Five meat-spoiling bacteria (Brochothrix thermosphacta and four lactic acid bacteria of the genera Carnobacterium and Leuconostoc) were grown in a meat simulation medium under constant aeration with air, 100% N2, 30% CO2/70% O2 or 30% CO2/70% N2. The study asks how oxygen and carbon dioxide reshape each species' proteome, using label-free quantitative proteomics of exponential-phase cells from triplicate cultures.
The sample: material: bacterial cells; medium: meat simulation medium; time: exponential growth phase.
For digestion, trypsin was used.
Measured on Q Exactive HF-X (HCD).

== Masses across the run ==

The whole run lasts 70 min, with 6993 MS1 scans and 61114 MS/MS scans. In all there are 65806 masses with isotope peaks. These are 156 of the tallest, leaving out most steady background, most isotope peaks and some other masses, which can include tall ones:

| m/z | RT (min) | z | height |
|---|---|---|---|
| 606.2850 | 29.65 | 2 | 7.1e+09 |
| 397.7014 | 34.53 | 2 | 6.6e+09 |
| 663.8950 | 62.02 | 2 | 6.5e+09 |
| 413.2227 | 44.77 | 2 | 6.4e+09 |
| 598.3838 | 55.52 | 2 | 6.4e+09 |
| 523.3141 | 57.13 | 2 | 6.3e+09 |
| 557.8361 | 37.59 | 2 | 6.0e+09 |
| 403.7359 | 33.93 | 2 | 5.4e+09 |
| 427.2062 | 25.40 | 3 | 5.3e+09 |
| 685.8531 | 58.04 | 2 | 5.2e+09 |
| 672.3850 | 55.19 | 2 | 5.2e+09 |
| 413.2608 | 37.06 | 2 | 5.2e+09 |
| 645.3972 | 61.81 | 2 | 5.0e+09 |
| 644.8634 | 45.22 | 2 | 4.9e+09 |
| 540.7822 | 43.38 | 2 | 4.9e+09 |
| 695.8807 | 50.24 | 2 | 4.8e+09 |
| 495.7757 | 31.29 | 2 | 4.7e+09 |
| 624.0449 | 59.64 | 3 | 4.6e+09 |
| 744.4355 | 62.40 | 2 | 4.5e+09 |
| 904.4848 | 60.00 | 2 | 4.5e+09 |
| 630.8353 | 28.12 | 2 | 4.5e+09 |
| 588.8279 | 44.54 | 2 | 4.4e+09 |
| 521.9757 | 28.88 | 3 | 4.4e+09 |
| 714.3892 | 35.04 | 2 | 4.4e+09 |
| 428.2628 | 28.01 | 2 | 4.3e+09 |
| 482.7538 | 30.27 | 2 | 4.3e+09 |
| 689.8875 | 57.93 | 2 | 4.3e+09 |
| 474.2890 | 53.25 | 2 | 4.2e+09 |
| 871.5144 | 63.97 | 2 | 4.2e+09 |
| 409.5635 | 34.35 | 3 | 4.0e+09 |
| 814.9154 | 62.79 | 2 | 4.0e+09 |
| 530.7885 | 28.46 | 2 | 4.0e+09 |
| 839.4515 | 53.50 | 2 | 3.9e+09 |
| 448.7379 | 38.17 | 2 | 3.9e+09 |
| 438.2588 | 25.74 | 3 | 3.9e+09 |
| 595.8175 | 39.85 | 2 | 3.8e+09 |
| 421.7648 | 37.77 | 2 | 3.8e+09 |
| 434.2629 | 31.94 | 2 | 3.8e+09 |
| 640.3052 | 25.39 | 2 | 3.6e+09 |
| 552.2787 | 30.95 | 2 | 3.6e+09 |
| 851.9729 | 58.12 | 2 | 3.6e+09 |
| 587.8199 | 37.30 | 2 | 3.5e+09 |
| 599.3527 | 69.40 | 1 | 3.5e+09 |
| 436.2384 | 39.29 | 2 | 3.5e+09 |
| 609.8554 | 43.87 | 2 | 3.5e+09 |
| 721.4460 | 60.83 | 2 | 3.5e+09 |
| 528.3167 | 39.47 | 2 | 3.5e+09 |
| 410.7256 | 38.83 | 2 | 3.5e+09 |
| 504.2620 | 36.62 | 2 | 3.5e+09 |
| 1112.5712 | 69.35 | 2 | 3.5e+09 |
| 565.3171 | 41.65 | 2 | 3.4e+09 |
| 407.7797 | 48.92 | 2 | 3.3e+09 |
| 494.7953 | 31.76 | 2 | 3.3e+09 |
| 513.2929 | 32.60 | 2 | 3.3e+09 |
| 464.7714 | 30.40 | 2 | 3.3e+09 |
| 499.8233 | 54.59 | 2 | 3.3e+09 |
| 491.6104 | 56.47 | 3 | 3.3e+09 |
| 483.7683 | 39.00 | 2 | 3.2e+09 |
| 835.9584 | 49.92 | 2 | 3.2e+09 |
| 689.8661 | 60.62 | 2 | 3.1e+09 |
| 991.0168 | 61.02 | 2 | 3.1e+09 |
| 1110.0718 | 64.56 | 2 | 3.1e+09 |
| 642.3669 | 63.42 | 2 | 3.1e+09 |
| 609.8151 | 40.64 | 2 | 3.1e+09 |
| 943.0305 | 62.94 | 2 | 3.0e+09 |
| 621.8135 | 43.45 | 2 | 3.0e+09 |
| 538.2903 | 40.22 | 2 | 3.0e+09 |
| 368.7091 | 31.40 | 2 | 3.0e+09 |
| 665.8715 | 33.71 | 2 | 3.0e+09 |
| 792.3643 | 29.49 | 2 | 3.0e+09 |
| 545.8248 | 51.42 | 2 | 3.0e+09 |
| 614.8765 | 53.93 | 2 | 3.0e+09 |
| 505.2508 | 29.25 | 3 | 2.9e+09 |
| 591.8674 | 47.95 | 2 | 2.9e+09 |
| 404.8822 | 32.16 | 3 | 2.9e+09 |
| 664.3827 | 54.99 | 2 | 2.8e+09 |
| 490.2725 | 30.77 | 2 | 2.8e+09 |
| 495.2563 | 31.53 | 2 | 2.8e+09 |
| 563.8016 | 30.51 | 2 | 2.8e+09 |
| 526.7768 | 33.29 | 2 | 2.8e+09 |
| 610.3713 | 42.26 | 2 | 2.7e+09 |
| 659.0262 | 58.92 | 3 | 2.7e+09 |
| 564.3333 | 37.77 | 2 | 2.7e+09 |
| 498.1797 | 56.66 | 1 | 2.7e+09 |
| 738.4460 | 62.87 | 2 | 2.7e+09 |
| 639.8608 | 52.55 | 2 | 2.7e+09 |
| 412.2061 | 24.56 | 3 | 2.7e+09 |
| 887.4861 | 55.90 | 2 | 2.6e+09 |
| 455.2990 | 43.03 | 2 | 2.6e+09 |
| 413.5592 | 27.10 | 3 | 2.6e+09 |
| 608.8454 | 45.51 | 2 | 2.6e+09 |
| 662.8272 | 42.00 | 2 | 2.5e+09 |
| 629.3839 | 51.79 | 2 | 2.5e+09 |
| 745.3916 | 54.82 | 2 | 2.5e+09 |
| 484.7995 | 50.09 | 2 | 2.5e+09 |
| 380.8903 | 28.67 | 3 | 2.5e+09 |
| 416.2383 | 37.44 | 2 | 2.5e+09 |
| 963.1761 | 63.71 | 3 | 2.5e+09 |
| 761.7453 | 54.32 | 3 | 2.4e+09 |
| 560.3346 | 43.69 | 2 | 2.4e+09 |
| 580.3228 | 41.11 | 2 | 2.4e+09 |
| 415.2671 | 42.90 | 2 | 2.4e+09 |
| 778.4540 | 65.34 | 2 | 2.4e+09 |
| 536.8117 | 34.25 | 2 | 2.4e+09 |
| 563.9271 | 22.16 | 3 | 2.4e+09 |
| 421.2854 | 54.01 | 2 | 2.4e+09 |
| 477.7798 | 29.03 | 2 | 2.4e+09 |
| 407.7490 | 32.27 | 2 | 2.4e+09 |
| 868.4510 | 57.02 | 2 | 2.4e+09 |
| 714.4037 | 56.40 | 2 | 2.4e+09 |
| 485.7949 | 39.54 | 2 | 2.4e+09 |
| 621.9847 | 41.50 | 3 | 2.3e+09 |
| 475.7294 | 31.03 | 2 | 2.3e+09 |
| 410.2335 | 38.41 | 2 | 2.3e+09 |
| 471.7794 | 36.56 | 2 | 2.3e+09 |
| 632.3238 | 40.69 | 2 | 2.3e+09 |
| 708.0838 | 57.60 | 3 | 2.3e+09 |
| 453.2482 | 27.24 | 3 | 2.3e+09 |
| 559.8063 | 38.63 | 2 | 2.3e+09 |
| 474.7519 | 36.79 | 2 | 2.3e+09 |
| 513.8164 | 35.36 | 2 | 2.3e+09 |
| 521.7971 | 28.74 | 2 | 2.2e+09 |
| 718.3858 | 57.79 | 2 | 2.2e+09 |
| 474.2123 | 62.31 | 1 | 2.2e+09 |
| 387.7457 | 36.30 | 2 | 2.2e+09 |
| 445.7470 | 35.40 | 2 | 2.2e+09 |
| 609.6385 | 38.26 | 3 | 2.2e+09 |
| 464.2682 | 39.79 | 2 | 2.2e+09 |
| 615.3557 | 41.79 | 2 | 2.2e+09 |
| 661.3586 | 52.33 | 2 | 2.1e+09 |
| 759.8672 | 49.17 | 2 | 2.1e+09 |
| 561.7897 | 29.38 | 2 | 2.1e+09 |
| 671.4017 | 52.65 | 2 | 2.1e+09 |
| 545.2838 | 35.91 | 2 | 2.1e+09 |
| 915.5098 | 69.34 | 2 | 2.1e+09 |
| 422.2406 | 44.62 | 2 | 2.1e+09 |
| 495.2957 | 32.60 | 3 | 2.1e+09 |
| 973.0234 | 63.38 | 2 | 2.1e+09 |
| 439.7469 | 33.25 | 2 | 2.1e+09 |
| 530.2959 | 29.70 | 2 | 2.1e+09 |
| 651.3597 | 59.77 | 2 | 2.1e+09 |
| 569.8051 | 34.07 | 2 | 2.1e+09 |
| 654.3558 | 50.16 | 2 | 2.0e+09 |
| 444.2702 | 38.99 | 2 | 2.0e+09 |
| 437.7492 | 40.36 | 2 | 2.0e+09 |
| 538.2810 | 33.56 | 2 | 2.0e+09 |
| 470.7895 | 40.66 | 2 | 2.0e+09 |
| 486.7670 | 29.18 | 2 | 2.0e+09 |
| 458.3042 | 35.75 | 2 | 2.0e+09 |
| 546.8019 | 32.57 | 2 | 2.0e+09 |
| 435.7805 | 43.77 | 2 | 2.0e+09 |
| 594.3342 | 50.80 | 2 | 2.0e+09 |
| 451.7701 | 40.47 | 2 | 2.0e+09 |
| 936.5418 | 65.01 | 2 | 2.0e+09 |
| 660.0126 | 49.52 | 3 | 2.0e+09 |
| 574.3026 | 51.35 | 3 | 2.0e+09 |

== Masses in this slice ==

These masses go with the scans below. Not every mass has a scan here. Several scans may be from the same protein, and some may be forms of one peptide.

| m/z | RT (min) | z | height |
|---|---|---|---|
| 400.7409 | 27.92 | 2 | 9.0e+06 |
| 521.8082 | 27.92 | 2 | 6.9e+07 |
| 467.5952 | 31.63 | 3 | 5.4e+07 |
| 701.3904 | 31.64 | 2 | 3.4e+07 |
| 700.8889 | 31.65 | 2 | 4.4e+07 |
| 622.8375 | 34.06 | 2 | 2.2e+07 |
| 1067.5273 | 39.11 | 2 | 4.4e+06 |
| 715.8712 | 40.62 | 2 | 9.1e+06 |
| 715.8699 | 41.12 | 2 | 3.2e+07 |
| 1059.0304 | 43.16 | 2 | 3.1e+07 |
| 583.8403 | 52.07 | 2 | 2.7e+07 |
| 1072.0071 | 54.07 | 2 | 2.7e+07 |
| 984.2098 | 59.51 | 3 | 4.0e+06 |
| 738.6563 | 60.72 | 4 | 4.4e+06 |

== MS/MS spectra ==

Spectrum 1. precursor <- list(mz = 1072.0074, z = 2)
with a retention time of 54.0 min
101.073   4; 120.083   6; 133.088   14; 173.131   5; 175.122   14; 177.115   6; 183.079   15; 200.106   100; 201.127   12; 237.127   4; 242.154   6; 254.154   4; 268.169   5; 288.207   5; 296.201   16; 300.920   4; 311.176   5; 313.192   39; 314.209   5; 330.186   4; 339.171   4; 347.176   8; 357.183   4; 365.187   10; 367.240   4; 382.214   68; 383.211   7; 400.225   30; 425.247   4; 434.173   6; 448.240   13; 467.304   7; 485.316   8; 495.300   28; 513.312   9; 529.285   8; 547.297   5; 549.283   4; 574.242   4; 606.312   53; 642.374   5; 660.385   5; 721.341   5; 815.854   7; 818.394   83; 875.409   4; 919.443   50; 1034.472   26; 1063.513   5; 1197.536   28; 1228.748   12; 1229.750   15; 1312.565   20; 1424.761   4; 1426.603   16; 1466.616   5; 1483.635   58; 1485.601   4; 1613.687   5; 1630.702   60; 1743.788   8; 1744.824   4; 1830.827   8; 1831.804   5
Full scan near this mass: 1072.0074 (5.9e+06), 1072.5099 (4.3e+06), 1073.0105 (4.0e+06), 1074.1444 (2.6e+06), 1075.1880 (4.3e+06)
Candidate sequences:
* AQLSIFGNDYDTPDGTC[Carbamidomethyl]IR (confidence 0.99)
Identified fragments:
m/z 101.073: Q immonium
m/z 120.083: F immonium
m/z 173.131: internal-LS-CO
m/z 175.122: y1
m/z 183.079: b2-NH3
m/z 200.106: b2
m/z 201.127: internal-LS
m/z 242.154: internal-QL
m/z 288.207: y2
m/z 313.192: b3
m/z 382.214: b4-H2O
m/z 400.225: b4
m/z 434.173: internal-FGND
m/z 448.240: y3
m/z 485.316: a5
m/z 495.300: b5-H2O
m/z 513.312: b5
m/z 606.312: y5
m/z 642.374: b6-H2O
m/z 660.385: b6
m/z 721.341: y6
m/z 815.854: y14^2
m/z 818.394: y7
m/z 919.443: y8
m/z 1034.472: y9
m/z 1197.536: y10
m/z 1312.565: y11
m/z 1426.603: y12
m/z 1466.616: y13-NH3
m/z 1483.635: y13
m/z 1613.687: y14-NH3
m/z 1630.702: y14
m/z 1743.788: y15
m/z 1830.827: y16

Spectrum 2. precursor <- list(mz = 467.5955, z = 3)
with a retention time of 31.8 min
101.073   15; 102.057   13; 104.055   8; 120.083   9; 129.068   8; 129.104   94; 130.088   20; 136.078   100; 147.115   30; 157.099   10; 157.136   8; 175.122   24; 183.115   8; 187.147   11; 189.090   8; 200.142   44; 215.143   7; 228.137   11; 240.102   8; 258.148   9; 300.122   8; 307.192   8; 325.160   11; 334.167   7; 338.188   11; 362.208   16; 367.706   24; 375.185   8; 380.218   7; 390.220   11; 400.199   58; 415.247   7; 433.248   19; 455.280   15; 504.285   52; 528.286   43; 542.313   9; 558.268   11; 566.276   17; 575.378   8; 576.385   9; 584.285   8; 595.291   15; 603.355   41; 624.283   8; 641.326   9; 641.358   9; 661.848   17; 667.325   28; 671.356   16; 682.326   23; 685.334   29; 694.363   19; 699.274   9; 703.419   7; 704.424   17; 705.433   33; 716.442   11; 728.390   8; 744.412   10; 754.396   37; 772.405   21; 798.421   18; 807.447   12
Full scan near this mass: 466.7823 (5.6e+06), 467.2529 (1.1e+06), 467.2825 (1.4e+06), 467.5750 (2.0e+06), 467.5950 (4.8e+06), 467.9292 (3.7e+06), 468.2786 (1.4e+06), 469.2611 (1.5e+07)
Candidate sequences:
* RAGDPSTLVAASQK (confidence 0.99)
Identified fragments:
m/z 101.073: Q immonium
m/z 129.104: y1-H2O
m/z 130.088: y1-NH3
m/z 147.115: y1
m/z 258.148: y2-NH3
m/z 300.122: internal-DPS
m/z 334.167: b7-H2O^2
m/z 362.208: y3
m/z 400.199: b4
m/z 433.248: y4
m/z 504.285: y5
m/z 566.276: b6-H2O
m/z 584.285: b6
m/z 603.355: y6
m/z 667.325: b7-H2O
m/z 685.334: b7
m/z 716.442: y7
m/z 798.421: b8

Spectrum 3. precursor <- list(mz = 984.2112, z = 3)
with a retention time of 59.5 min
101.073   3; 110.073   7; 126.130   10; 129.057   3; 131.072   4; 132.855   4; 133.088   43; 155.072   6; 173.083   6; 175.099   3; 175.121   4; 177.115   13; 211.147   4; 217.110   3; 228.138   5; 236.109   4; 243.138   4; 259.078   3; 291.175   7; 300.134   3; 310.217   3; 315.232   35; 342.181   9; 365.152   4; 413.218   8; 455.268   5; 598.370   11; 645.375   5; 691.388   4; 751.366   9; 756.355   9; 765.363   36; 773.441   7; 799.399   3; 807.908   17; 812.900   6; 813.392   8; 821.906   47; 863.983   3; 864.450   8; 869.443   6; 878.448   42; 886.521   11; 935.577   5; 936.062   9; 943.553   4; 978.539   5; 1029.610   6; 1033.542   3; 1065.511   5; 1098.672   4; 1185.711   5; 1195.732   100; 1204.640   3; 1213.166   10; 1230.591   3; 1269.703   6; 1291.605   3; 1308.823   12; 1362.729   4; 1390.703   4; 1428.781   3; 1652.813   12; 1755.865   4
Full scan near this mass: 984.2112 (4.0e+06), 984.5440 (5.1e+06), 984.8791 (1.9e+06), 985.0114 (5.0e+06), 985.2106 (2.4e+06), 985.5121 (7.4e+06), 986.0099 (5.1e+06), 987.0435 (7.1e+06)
Candidate sequences:
* INGQIGEDHTPETHLIPLVLQTALGQR (confidence 0.99)
Identified fragments:
m/z 101.073: Q immonium
m/z 110.073: H immonium
m/z 175.121: y1
m/z 211.147: internal-IP
m/z 228.138: b2
m/z 300.134: internal-NGQ
m/z 310.217: internal-PLV
m/z 413.218: b4
m/z 598.370: y11^2
m/z 645.375: y6
m/z 691.388: internal-PETHLI
m/z 756.355: b14-H2O^2
m/z 765.363: b14^2
m/z 773.441: y7
m/z 812.900: b15-H2O^2
m/z 813.392: b15-NH3^2
m/z 821.906: b15^2
m/z 869.443: b16-H2O^2
m/z 878.448: b16^2
m/z 886.521: y8
m/z 943.553: y17^2
m/z 978.539: precursor-NH3^3
m/z 1065.511: b10
m/z 1098.672: y10
m/z 1195.732: y11
m/z 1204.640: y22-NH3^2
m/z 1213.166: y22^2
m/z 1269.703: y23^2
m/z 1291.605: b12
m/z 1308.823: y12

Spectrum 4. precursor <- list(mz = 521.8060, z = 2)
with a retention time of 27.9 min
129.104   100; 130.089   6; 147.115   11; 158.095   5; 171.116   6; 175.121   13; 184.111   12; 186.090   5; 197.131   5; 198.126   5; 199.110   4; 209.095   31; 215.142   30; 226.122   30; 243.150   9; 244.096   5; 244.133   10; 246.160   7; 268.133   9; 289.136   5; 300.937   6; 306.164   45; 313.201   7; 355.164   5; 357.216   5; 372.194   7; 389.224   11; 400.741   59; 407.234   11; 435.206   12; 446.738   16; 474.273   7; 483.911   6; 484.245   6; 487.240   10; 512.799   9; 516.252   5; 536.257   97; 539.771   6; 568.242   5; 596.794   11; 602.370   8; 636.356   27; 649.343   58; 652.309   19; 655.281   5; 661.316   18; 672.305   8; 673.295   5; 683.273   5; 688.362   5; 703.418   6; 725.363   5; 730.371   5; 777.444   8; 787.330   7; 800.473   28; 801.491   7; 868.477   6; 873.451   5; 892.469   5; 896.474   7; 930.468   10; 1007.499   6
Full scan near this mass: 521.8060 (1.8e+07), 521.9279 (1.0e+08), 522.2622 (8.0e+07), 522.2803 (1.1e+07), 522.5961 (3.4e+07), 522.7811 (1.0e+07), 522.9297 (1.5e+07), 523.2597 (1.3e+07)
Candidate sequences:
* EIPTKVEAR (confidence 0.95)
Identified fragments:
m/z 158.095: y1-NH3
m/z 175.121: y1
m/z 215.142: a2
m/z 246.160: y2
m/z 400.741: y7^2
m/z 474.273: y4
m/z 512.799: precursor-H2O^2
m/z 602.370: y5
m/z 703.418: y6
m/z 800.473: y7
Probable co-eluting peptide: NKENADDKITEMR (3+), giving b2 243.150, y2 306.164, b3 372.194, y3 435.206, y4 536.257, y5 649.343, b6 672.305, y6 777.444, b7 787.330, y7 892.469, y8 1007.499

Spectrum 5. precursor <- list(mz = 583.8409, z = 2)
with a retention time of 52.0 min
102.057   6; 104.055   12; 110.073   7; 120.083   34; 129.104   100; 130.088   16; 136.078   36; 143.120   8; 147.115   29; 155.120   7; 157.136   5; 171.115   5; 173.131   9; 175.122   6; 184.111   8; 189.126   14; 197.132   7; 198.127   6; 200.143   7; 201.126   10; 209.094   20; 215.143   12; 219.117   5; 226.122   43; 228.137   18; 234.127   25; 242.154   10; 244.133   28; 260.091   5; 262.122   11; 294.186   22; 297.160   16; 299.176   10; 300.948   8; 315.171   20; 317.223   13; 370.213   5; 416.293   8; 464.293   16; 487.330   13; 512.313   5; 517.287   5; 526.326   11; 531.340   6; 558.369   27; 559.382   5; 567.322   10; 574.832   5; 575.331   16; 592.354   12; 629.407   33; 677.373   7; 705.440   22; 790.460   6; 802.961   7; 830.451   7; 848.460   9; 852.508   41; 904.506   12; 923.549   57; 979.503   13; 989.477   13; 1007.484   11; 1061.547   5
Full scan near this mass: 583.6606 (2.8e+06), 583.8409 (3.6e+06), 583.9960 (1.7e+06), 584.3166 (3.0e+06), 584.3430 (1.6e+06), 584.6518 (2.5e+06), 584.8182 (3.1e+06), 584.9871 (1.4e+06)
Candidate sequences:
* DKAFLQGIFK (confidence 0.99)
Identified fragments:
m/z 120.083: F immonium
m/z 129.104: y1-H2O
m/z 130.088: y1-NH3
m/z 147.115: y1
m/z 226.122: b2-H2O
m/z 244.133: b2
m/z 294.186: y2
m/z 297.160: b3-H2O
m/z 299.176: internal-LQG
m/z 315.171: b3
m/z 464.293: y4
m/z 526.326: y9^2
m/z 574.832: precursor-H2O^2
m/z 575.331: b5
m/z 592.354: y5
m/z 705.440: y6
m/z 852.508: y7
m/z 923.549: y8

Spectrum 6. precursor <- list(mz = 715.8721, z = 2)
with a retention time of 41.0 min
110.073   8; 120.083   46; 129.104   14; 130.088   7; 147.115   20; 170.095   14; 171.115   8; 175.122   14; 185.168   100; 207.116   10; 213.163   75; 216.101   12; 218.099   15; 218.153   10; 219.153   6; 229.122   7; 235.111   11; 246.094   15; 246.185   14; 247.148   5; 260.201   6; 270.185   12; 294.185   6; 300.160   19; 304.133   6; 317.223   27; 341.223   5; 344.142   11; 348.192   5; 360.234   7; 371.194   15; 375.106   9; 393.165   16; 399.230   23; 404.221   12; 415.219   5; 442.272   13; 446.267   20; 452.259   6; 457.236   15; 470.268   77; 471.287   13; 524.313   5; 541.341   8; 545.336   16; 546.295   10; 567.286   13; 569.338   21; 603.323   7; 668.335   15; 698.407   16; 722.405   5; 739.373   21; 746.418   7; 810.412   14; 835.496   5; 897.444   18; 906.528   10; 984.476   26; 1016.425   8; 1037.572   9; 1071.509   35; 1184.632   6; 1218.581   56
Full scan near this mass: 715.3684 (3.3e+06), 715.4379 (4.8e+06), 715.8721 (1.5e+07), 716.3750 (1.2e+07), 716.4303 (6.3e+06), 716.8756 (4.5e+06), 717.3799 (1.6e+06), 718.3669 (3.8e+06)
Candidate sequences:
* IVFSSSAATYGEAK (confidence 0.99)
Identified fragments:
m/z 120.083: F immonium
m/z 129.104: y1-H2O
m/z 130.088: y1-NH3
m/z 147.115: y1
m/z 185.168: a2
m/z 207.116: internal-FS-CO
m/z 213.163: b2
m/z 218.153: y2
m/z 219.153: internal-VF-CO
m/z 235.111: internal-FS
m/z 247.148: internal-VF
m/z 360.234: b3
m/z 404.221: y4
m/z 567.286: y5
m/z 603.323: b6-H2O
m/z 668.335: y6
m/z 739.373: y7
m/z 810.412: y8
m/z 897.444: y9
m/z 984.476: y10
m/z 1071.509: y11
m/z 1218.581: y12

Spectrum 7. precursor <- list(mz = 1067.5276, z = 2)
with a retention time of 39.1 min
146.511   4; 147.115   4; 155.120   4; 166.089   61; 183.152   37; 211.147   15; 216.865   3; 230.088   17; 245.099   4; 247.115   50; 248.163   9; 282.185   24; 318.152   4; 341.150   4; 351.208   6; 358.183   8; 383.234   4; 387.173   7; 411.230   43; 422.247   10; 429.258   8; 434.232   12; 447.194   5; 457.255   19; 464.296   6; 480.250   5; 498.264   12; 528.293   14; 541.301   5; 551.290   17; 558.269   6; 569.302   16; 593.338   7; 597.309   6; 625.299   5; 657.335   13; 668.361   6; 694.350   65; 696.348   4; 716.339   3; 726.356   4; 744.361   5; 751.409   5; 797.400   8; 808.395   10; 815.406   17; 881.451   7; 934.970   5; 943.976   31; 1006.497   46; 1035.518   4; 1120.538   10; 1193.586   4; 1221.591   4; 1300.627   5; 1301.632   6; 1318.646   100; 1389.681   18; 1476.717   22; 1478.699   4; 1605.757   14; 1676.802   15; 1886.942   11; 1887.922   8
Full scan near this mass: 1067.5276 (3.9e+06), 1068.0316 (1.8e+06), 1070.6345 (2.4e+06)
Candidate sequences:
* VM[Oxidation]PIAESAPTNPTNPYGETK as its M+1 isotope (confidence 0.99)
Identified fragments:
m/z 147.115: y1
m/z 183.152: internal-PI-CO
m/z 211.147: internal-PI
m/z 245.099: internal-M[Oxidation]P
m/z 247.115: b2
m/z 248.163: y2
m/z 282.185: internal-PIA
m/z 318.152: internal-PYG
m/z 358.183: internal-M[Oxidation]PI
m/z 411.230: internal-PIAE
m/z 429.258: a4
m/z 434.232: y4
m/z 447.194: internal-PYGE
m/z 457.255: b4
m/z 464.296: b5-CH4SO
m/z 498.264: internal-PIAES
m/z 528.293: b5
m/z 569.302: internal-PIAESA
m/z 593.338: b6-CH4SO
m/z 625.299: internal-PTNPTN
m/z 657.335: b6
m/z 694.350: y6
m/z 726.356: b7-H2O
m/z 744.361: b7
m/z 751.409: b8-CH4SO
m/z 797.400: b8-H2O
m/z 808.395: y7
m/z 815.406: b8
m/z 934.970: y18-H2O^2
m/z 943.976: y18^2
m/z 1006.497: y9
m/z 1120.538: y10
m/z 1221.591: y11
m/z 1300.627: y12-H2O
m/z 1301.632: y12-NH3
m/z 1318.646: y12
m/z 1389.681: y13
m/z 1476.717: y14
m/z 1605.757: y15
m/z 1676.802: y16
m/z 1886.942: y18

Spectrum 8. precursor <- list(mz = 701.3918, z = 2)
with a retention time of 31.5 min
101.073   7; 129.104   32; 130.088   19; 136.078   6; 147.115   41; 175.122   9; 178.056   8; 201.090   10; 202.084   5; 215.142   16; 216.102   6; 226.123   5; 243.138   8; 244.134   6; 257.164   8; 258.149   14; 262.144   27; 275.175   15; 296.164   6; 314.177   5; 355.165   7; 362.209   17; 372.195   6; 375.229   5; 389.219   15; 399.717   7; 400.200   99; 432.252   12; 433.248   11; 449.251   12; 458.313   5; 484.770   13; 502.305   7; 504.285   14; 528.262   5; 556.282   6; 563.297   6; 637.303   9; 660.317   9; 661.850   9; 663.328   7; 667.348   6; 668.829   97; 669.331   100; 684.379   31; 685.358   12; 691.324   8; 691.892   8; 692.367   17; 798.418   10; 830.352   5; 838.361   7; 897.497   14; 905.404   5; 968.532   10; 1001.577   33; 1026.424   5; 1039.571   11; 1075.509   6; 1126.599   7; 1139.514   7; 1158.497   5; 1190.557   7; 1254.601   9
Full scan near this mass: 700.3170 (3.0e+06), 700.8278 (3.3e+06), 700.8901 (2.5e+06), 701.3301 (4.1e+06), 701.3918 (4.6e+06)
Candidate sequences:
* RAGDPSTLVAASQK as its M+1 isotope (confidence 0.99)
Identified fragments:
m/z 101.073: Q immonium
m/z 129.104: y1-H2O
m/z 130.088: y1-NH3
m/z 147.115: y1
m/z 257.164: y2-H2O
m/z 258.149: y2-NH3
m/z 275.175: y2
m/z 362.209: y3
m/z 399.717: b8^2
m/z 400.200: b4
m/z 433.248: y4
m/z 449.251: b9^2
m/z 484.770: b10^2
m/z 504.285: y5
m/z 798.418: b8
m/z 897.497: b9
m/z 968.532: b10
m/z 1001.577: y10
m/z 1039.571: b11
m/z 1126.599: b12

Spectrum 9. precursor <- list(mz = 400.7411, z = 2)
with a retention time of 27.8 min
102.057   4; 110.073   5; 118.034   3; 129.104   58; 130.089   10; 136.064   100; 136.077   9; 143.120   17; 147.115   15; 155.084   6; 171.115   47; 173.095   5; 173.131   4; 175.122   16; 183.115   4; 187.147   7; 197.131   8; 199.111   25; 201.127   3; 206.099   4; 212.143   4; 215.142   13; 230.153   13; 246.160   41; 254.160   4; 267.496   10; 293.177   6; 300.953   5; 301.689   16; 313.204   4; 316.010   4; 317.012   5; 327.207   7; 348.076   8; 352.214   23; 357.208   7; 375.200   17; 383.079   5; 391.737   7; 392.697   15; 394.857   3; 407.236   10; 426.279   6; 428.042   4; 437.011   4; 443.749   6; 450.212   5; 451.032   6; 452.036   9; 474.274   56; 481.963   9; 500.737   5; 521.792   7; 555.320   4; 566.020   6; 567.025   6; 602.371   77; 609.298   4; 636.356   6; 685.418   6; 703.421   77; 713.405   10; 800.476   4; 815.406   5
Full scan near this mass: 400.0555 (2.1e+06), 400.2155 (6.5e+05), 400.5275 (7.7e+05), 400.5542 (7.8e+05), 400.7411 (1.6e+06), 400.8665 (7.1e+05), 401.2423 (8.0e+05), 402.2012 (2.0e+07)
Relative to scan 4, the neutral mass is about 242.13 Da lighter. The two peak together, so the shorter may have broken off the longer in the ion source. The peaks in common include scan 4's y1, y2, y4, y5 and y6.
Candidate sequences:
* PTKVEAR (confidence 0.99)
Identified fragments:
m/z 102.057: E immonium
m/z 171.115: a2
m/z 175.122: y1
m/z 199.111: b2
m/z 212.143: internal-TK-H2O
m/z 230.153: internal-TK
m/z 246.160: y2
m/z 293.177: y5-NH3^2
m/z 301.689: y5^2
m/z 327.207: b3
m/z 352.214: y6^2
m/z 375.200: y3
m/z 391.737: precursor-H2O^2
m/z 426.279: b4
m/z 474.274: y4
m/z 555.320: b5
m/z 602.371: y5
m/z 703.421: y6
m/z 800.476: precursor

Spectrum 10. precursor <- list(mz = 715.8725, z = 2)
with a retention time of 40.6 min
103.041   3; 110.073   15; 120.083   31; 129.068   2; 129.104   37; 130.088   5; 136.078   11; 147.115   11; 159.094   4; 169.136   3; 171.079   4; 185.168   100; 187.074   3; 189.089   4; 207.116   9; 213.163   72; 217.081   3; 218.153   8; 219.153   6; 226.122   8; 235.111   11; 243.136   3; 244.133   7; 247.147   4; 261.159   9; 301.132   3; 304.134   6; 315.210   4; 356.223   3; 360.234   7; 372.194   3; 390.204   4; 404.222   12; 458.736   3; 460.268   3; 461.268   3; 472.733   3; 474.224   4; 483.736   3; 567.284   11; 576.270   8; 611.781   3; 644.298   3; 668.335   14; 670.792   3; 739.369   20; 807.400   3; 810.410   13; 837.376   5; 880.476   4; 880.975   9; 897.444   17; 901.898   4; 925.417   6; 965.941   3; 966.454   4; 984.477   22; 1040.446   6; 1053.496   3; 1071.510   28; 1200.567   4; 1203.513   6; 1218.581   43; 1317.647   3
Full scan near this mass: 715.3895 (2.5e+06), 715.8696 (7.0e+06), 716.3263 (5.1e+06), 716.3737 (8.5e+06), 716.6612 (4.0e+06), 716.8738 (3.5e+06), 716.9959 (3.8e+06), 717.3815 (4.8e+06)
Same precursor as scan 6 and at about the same time. The peaks in common include that scan's y5, y6, y7, y8, y9, y10, y11 and y12.
Candidate sequences:
* IVFSSSAATYGEAK (confidence 0.99)
Identified fragments:
m/z 120.083: F immonium
m/z 129.104: y1-H2O
m/z 130.088: y1-NH3
m/z 136.078: Y immonium
m/z 147.115: y1
m/z 185.168: a2
m/z 187.074: internal-GE
m/z 207.116: internal-FS-CO
m/z 213.163: b2
m/z 218.153: y2
m/z 219.153: internal-VF-CO
m/z 226.122: internal-AAT-H2O
m/z 235.111: internal-FS
m/z 244.133: internal-AAT
m/z 247.147: internal-VF
m/z 360.234: b3
m/z 404.222: y4
m/z 483.736: y10-H2O^2
m/z 567.284: y5
m/z 668.335: y6
m/z 739.369: y7
m/z 810.410: y8
m/z 897.444: y9
m/z 984.477: y10
m/z 1053.496: y11-H2O
m/z 1071.510: y11
m/z 1200.567: y12-H2O
m/z 1218.581: y12
m/z 1317.647: y13

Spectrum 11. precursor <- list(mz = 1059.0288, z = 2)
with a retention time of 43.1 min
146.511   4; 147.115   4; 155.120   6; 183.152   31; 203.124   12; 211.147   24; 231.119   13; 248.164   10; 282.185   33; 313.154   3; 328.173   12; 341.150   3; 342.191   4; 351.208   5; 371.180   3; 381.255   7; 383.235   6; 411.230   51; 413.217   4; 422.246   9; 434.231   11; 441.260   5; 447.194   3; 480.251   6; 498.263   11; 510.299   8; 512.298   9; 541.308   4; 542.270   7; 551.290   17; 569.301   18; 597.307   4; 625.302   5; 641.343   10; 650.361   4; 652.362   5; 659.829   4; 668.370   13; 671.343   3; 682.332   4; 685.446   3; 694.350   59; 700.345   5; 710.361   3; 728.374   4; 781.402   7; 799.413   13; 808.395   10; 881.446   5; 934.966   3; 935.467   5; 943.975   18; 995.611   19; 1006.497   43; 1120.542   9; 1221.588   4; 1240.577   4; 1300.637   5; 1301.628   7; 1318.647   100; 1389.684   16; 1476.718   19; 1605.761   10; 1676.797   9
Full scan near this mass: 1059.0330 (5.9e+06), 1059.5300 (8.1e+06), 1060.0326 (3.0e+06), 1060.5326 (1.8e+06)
Candidate sequences:
* VMPIAESAPTNPTNPYGETK (confidence 0.99)
Identified fragments:
m/z 147.115: y1
m/z 183.152: internal-PI-CO
m/z 203.124: a2
m/z 211.147: internal-PI
m/z 231.119: b2
m/z 248.164: y2
m/z 282.185: internal-PIA
m/z 313.154: internal-PTN
m/z 328.173: b3
m/z 342.191: internal-MPI
m/z 411.230: internal-PIAE
m/z 434.231: y4
m/z 441.260: b4
m/z 447.194: internal-PYGE
m/z 498.263: internal-PIAES
m/z 512.298: b5
m/z 569.301: internal-PIAESA
m/z 625.302: internal-PTNPTN
m/z 641.343: b6
m/z 659.829: y12^2
m/z 694.350: y6
m/z 710.361: b7-H2O
m/z 728.374: b7
m/z 781.402: b8-H2O
m/z 799.413: b8
m/z 808.395: y7
m/z 934.966: y18-H2O^2
m/z 935.467: y18-NH3^2
m/z 943.975: y18^2
m/z 1006.497: y9
m/z 1120.542: y10
m/z 1221.588: y11
m/z 1300.637: y12-H2O
m/z 1301.628: y12-NH3
m/z 1318.647: y12
m/z 1389.684: y13
m/z 1476.718: y14
m/z 1605.761: y15
m/z 1676.797: y16

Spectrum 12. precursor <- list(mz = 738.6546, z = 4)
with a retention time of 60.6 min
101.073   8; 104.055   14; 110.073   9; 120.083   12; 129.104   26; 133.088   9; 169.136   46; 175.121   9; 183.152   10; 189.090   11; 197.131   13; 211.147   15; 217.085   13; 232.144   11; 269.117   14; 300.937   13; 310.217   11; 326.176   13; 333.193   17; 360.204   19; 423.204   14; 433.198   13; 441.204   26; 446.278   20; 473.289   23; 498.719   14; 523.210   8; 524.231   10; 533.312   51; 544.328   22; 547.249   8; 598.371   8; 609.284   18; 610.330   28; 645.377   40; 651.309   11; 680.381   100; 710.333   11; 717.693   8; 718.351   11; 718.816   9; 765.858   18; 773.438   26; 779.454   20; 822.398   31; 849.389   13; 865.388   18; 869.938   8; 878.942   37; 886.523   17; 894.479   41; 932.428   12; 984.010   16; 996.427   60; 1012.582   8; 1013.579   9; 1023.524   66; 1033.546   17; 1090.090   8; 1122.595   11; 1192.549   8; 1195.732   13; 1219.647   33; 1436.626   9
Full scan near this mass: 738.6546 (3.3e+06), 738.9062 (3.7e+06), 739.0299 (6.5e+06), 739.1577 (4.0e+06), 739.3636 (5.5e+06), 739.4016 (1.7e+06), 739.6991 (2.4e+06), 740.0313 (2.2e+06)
Against scan 3, the neutral mass is about 0.98 Da heavier. Shared peaks include scan 3's y1, y6, y7, y8, y11 and y11^2. Shifted by that mass, divided by the ion's charge: scan 3's b14^2 to 765.858, b15^2 to 822.398, b16^2 to 878.942.
Candidate sequences:
* IN[Deamidated]GQIGEDHTPETHLIPLVLQTALGQR (confidence 0.80)
Identified fragments:
m/z 101.073: Q immonium
m/z 110.073: H immonium
m/z 175.121: y1
m/z 269.117: b3-NH3
m/z 310.217: internal-PLV
m/z 360.204: y3
m/z 473.289: y4
m/z 544.328: y5
m/z 598.371: y11^2
m/z 645.377: y6
m/z 765.858: b14^2
m/z 773.438: y7
m/z 822.398: b15^2
m/z 869.938: b16-H2O^2
m/z 878.942: b16^2
m/z 886.523: y8
m/z 984.010: b18^2
m/z 1033.546: b19^2
m/z 1090.090: b20^2
m/z 1195.732: y11

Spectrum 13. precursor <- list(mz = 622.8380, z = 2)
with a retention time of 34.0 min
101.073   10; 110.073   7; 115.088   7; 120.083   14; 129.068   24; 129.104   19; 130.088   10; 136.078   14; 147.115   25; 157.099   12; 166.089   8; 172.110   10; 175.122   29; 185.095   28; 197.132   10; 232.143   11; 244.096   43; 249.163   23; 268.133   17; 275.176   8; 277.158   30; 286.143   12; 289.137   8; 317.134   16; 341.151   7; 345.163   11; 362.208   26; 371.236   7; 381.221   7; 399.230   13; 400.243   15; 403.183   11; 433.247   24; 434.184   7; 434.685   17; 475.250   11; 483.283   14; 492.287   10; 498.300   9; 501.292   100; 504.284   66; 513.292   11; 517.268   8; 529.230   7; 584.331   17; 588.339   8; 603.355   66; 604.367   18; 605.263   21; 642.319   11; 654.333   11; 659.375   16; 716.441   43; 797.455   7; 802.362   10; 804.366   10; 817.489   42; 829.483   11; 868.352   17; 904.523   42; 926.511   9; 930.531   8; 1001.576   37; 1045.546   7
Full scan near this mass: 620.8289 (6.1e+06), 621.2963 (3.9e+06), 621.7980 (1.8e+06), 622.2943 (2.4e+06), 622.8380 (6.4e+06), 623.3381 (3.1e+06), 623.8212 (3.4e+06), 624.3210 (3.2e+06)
Against scan 2, the neutral mass is about 156.10 Da lighter. Shared peaks include scan 2's y1, y3, y4, y5, y6 and y7. Shifted by that mass: scan 2's b4 to 244.096 (b3 here), b7 to 529.230 (b6 here), b8 to 642.319 (b7 here).
Candidate sequences:
* AGDPSTLVAASQK (confidence 0.99)
Identified fragments:
m/z 101.073: a2
m/z 129.068: b2
m/z 129.104: y1-H2O
m/z 130.088: y1-NH3
m/z 147.115: y1
m/z 157.099: internal-PS-CO
m/z 185.095: internal-PS
m/z 244.096: b3
m/z 268.133: internal-PST-H2O
m/z 275.176: y2
m/z 286.143: internal-PST
m/z 341.151: b4
m/z 362.208: y3
m/z 399.230: internal-PSTL
m/z 400.243: y8-H2O^2
m/z 433.247: y4
m/z 492.287: y10-H2O^2
m/z 498.300: internal-PSTLV
m/z 501.292: y10^2
m/z 504.284: y5
m/z 529.230: b6
m/z 603.355: y6
m/z 642.319: b7
m/z 716.441: y7
m/z 817.489: y8
m/z 904.523: y9
m/z 1001.576: y10
Probable co-eluting peptide: NSDTGLAIYHR (2+), giving y1 175.122, y3 475.250, y5 659.375, y7 829.483, y8 930.531

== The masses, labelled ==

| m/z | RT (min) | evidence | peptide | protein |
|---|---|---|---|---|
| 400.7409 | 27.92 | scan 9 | PTKVEAR | galE |
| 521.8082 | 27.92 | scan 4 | EIPTKVEAR | galE |
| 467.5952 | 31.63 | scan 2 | RAGDPSTLVAASQK | galE |
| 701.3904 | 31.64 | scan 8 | RAGDPSTLVAASQK as its M+1 isotope | galE |
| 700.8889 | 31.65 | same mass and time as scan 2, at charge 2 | RAGDPSTLVAASQK | galE |
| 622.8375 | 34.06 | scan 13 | AGDPSTLVAASQK | galE |
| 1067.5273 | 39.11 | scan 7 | VM[Oxidation]PIAESAPTNPTNPYGETK as its M+1 isotope | galE |
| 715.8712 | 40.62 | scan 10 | IVFSSSAATYGEAK | galE |
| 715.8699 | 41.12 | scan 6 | IVFSSSAATYGEAK | galE |
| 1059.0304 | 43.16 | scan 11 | VMPIAESAPTNPTNPYGETK | galE |
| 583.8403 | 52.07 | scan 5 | DKAFLQGIFK | galE |
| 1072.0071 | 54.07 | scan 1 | AQLSIFGNDYDTPDGTC[Carbamidomethyl]IR | galE |
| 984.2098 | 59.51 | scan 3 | INGQIGEDHTPETHLIPLVLQTALGQR | galE |
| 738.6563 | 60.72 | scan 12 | IN[Deamidated]GQIGEDHTPETHLIPLVLQTALGQR (uncertain) | galE, if the peptide is right |

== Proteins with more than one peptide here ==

- Scans 1, 2, 3, 4, 5, 6, 7, 8, 9, 10, 11 and 13: 9 peptides of UDP-glucose 4-epimerase (galE, A0A5F0N5P3). These scans cover residues 54-63, 112-145, 176-221 and 273-295 of its 329 residues. Scan 12 may belong here too.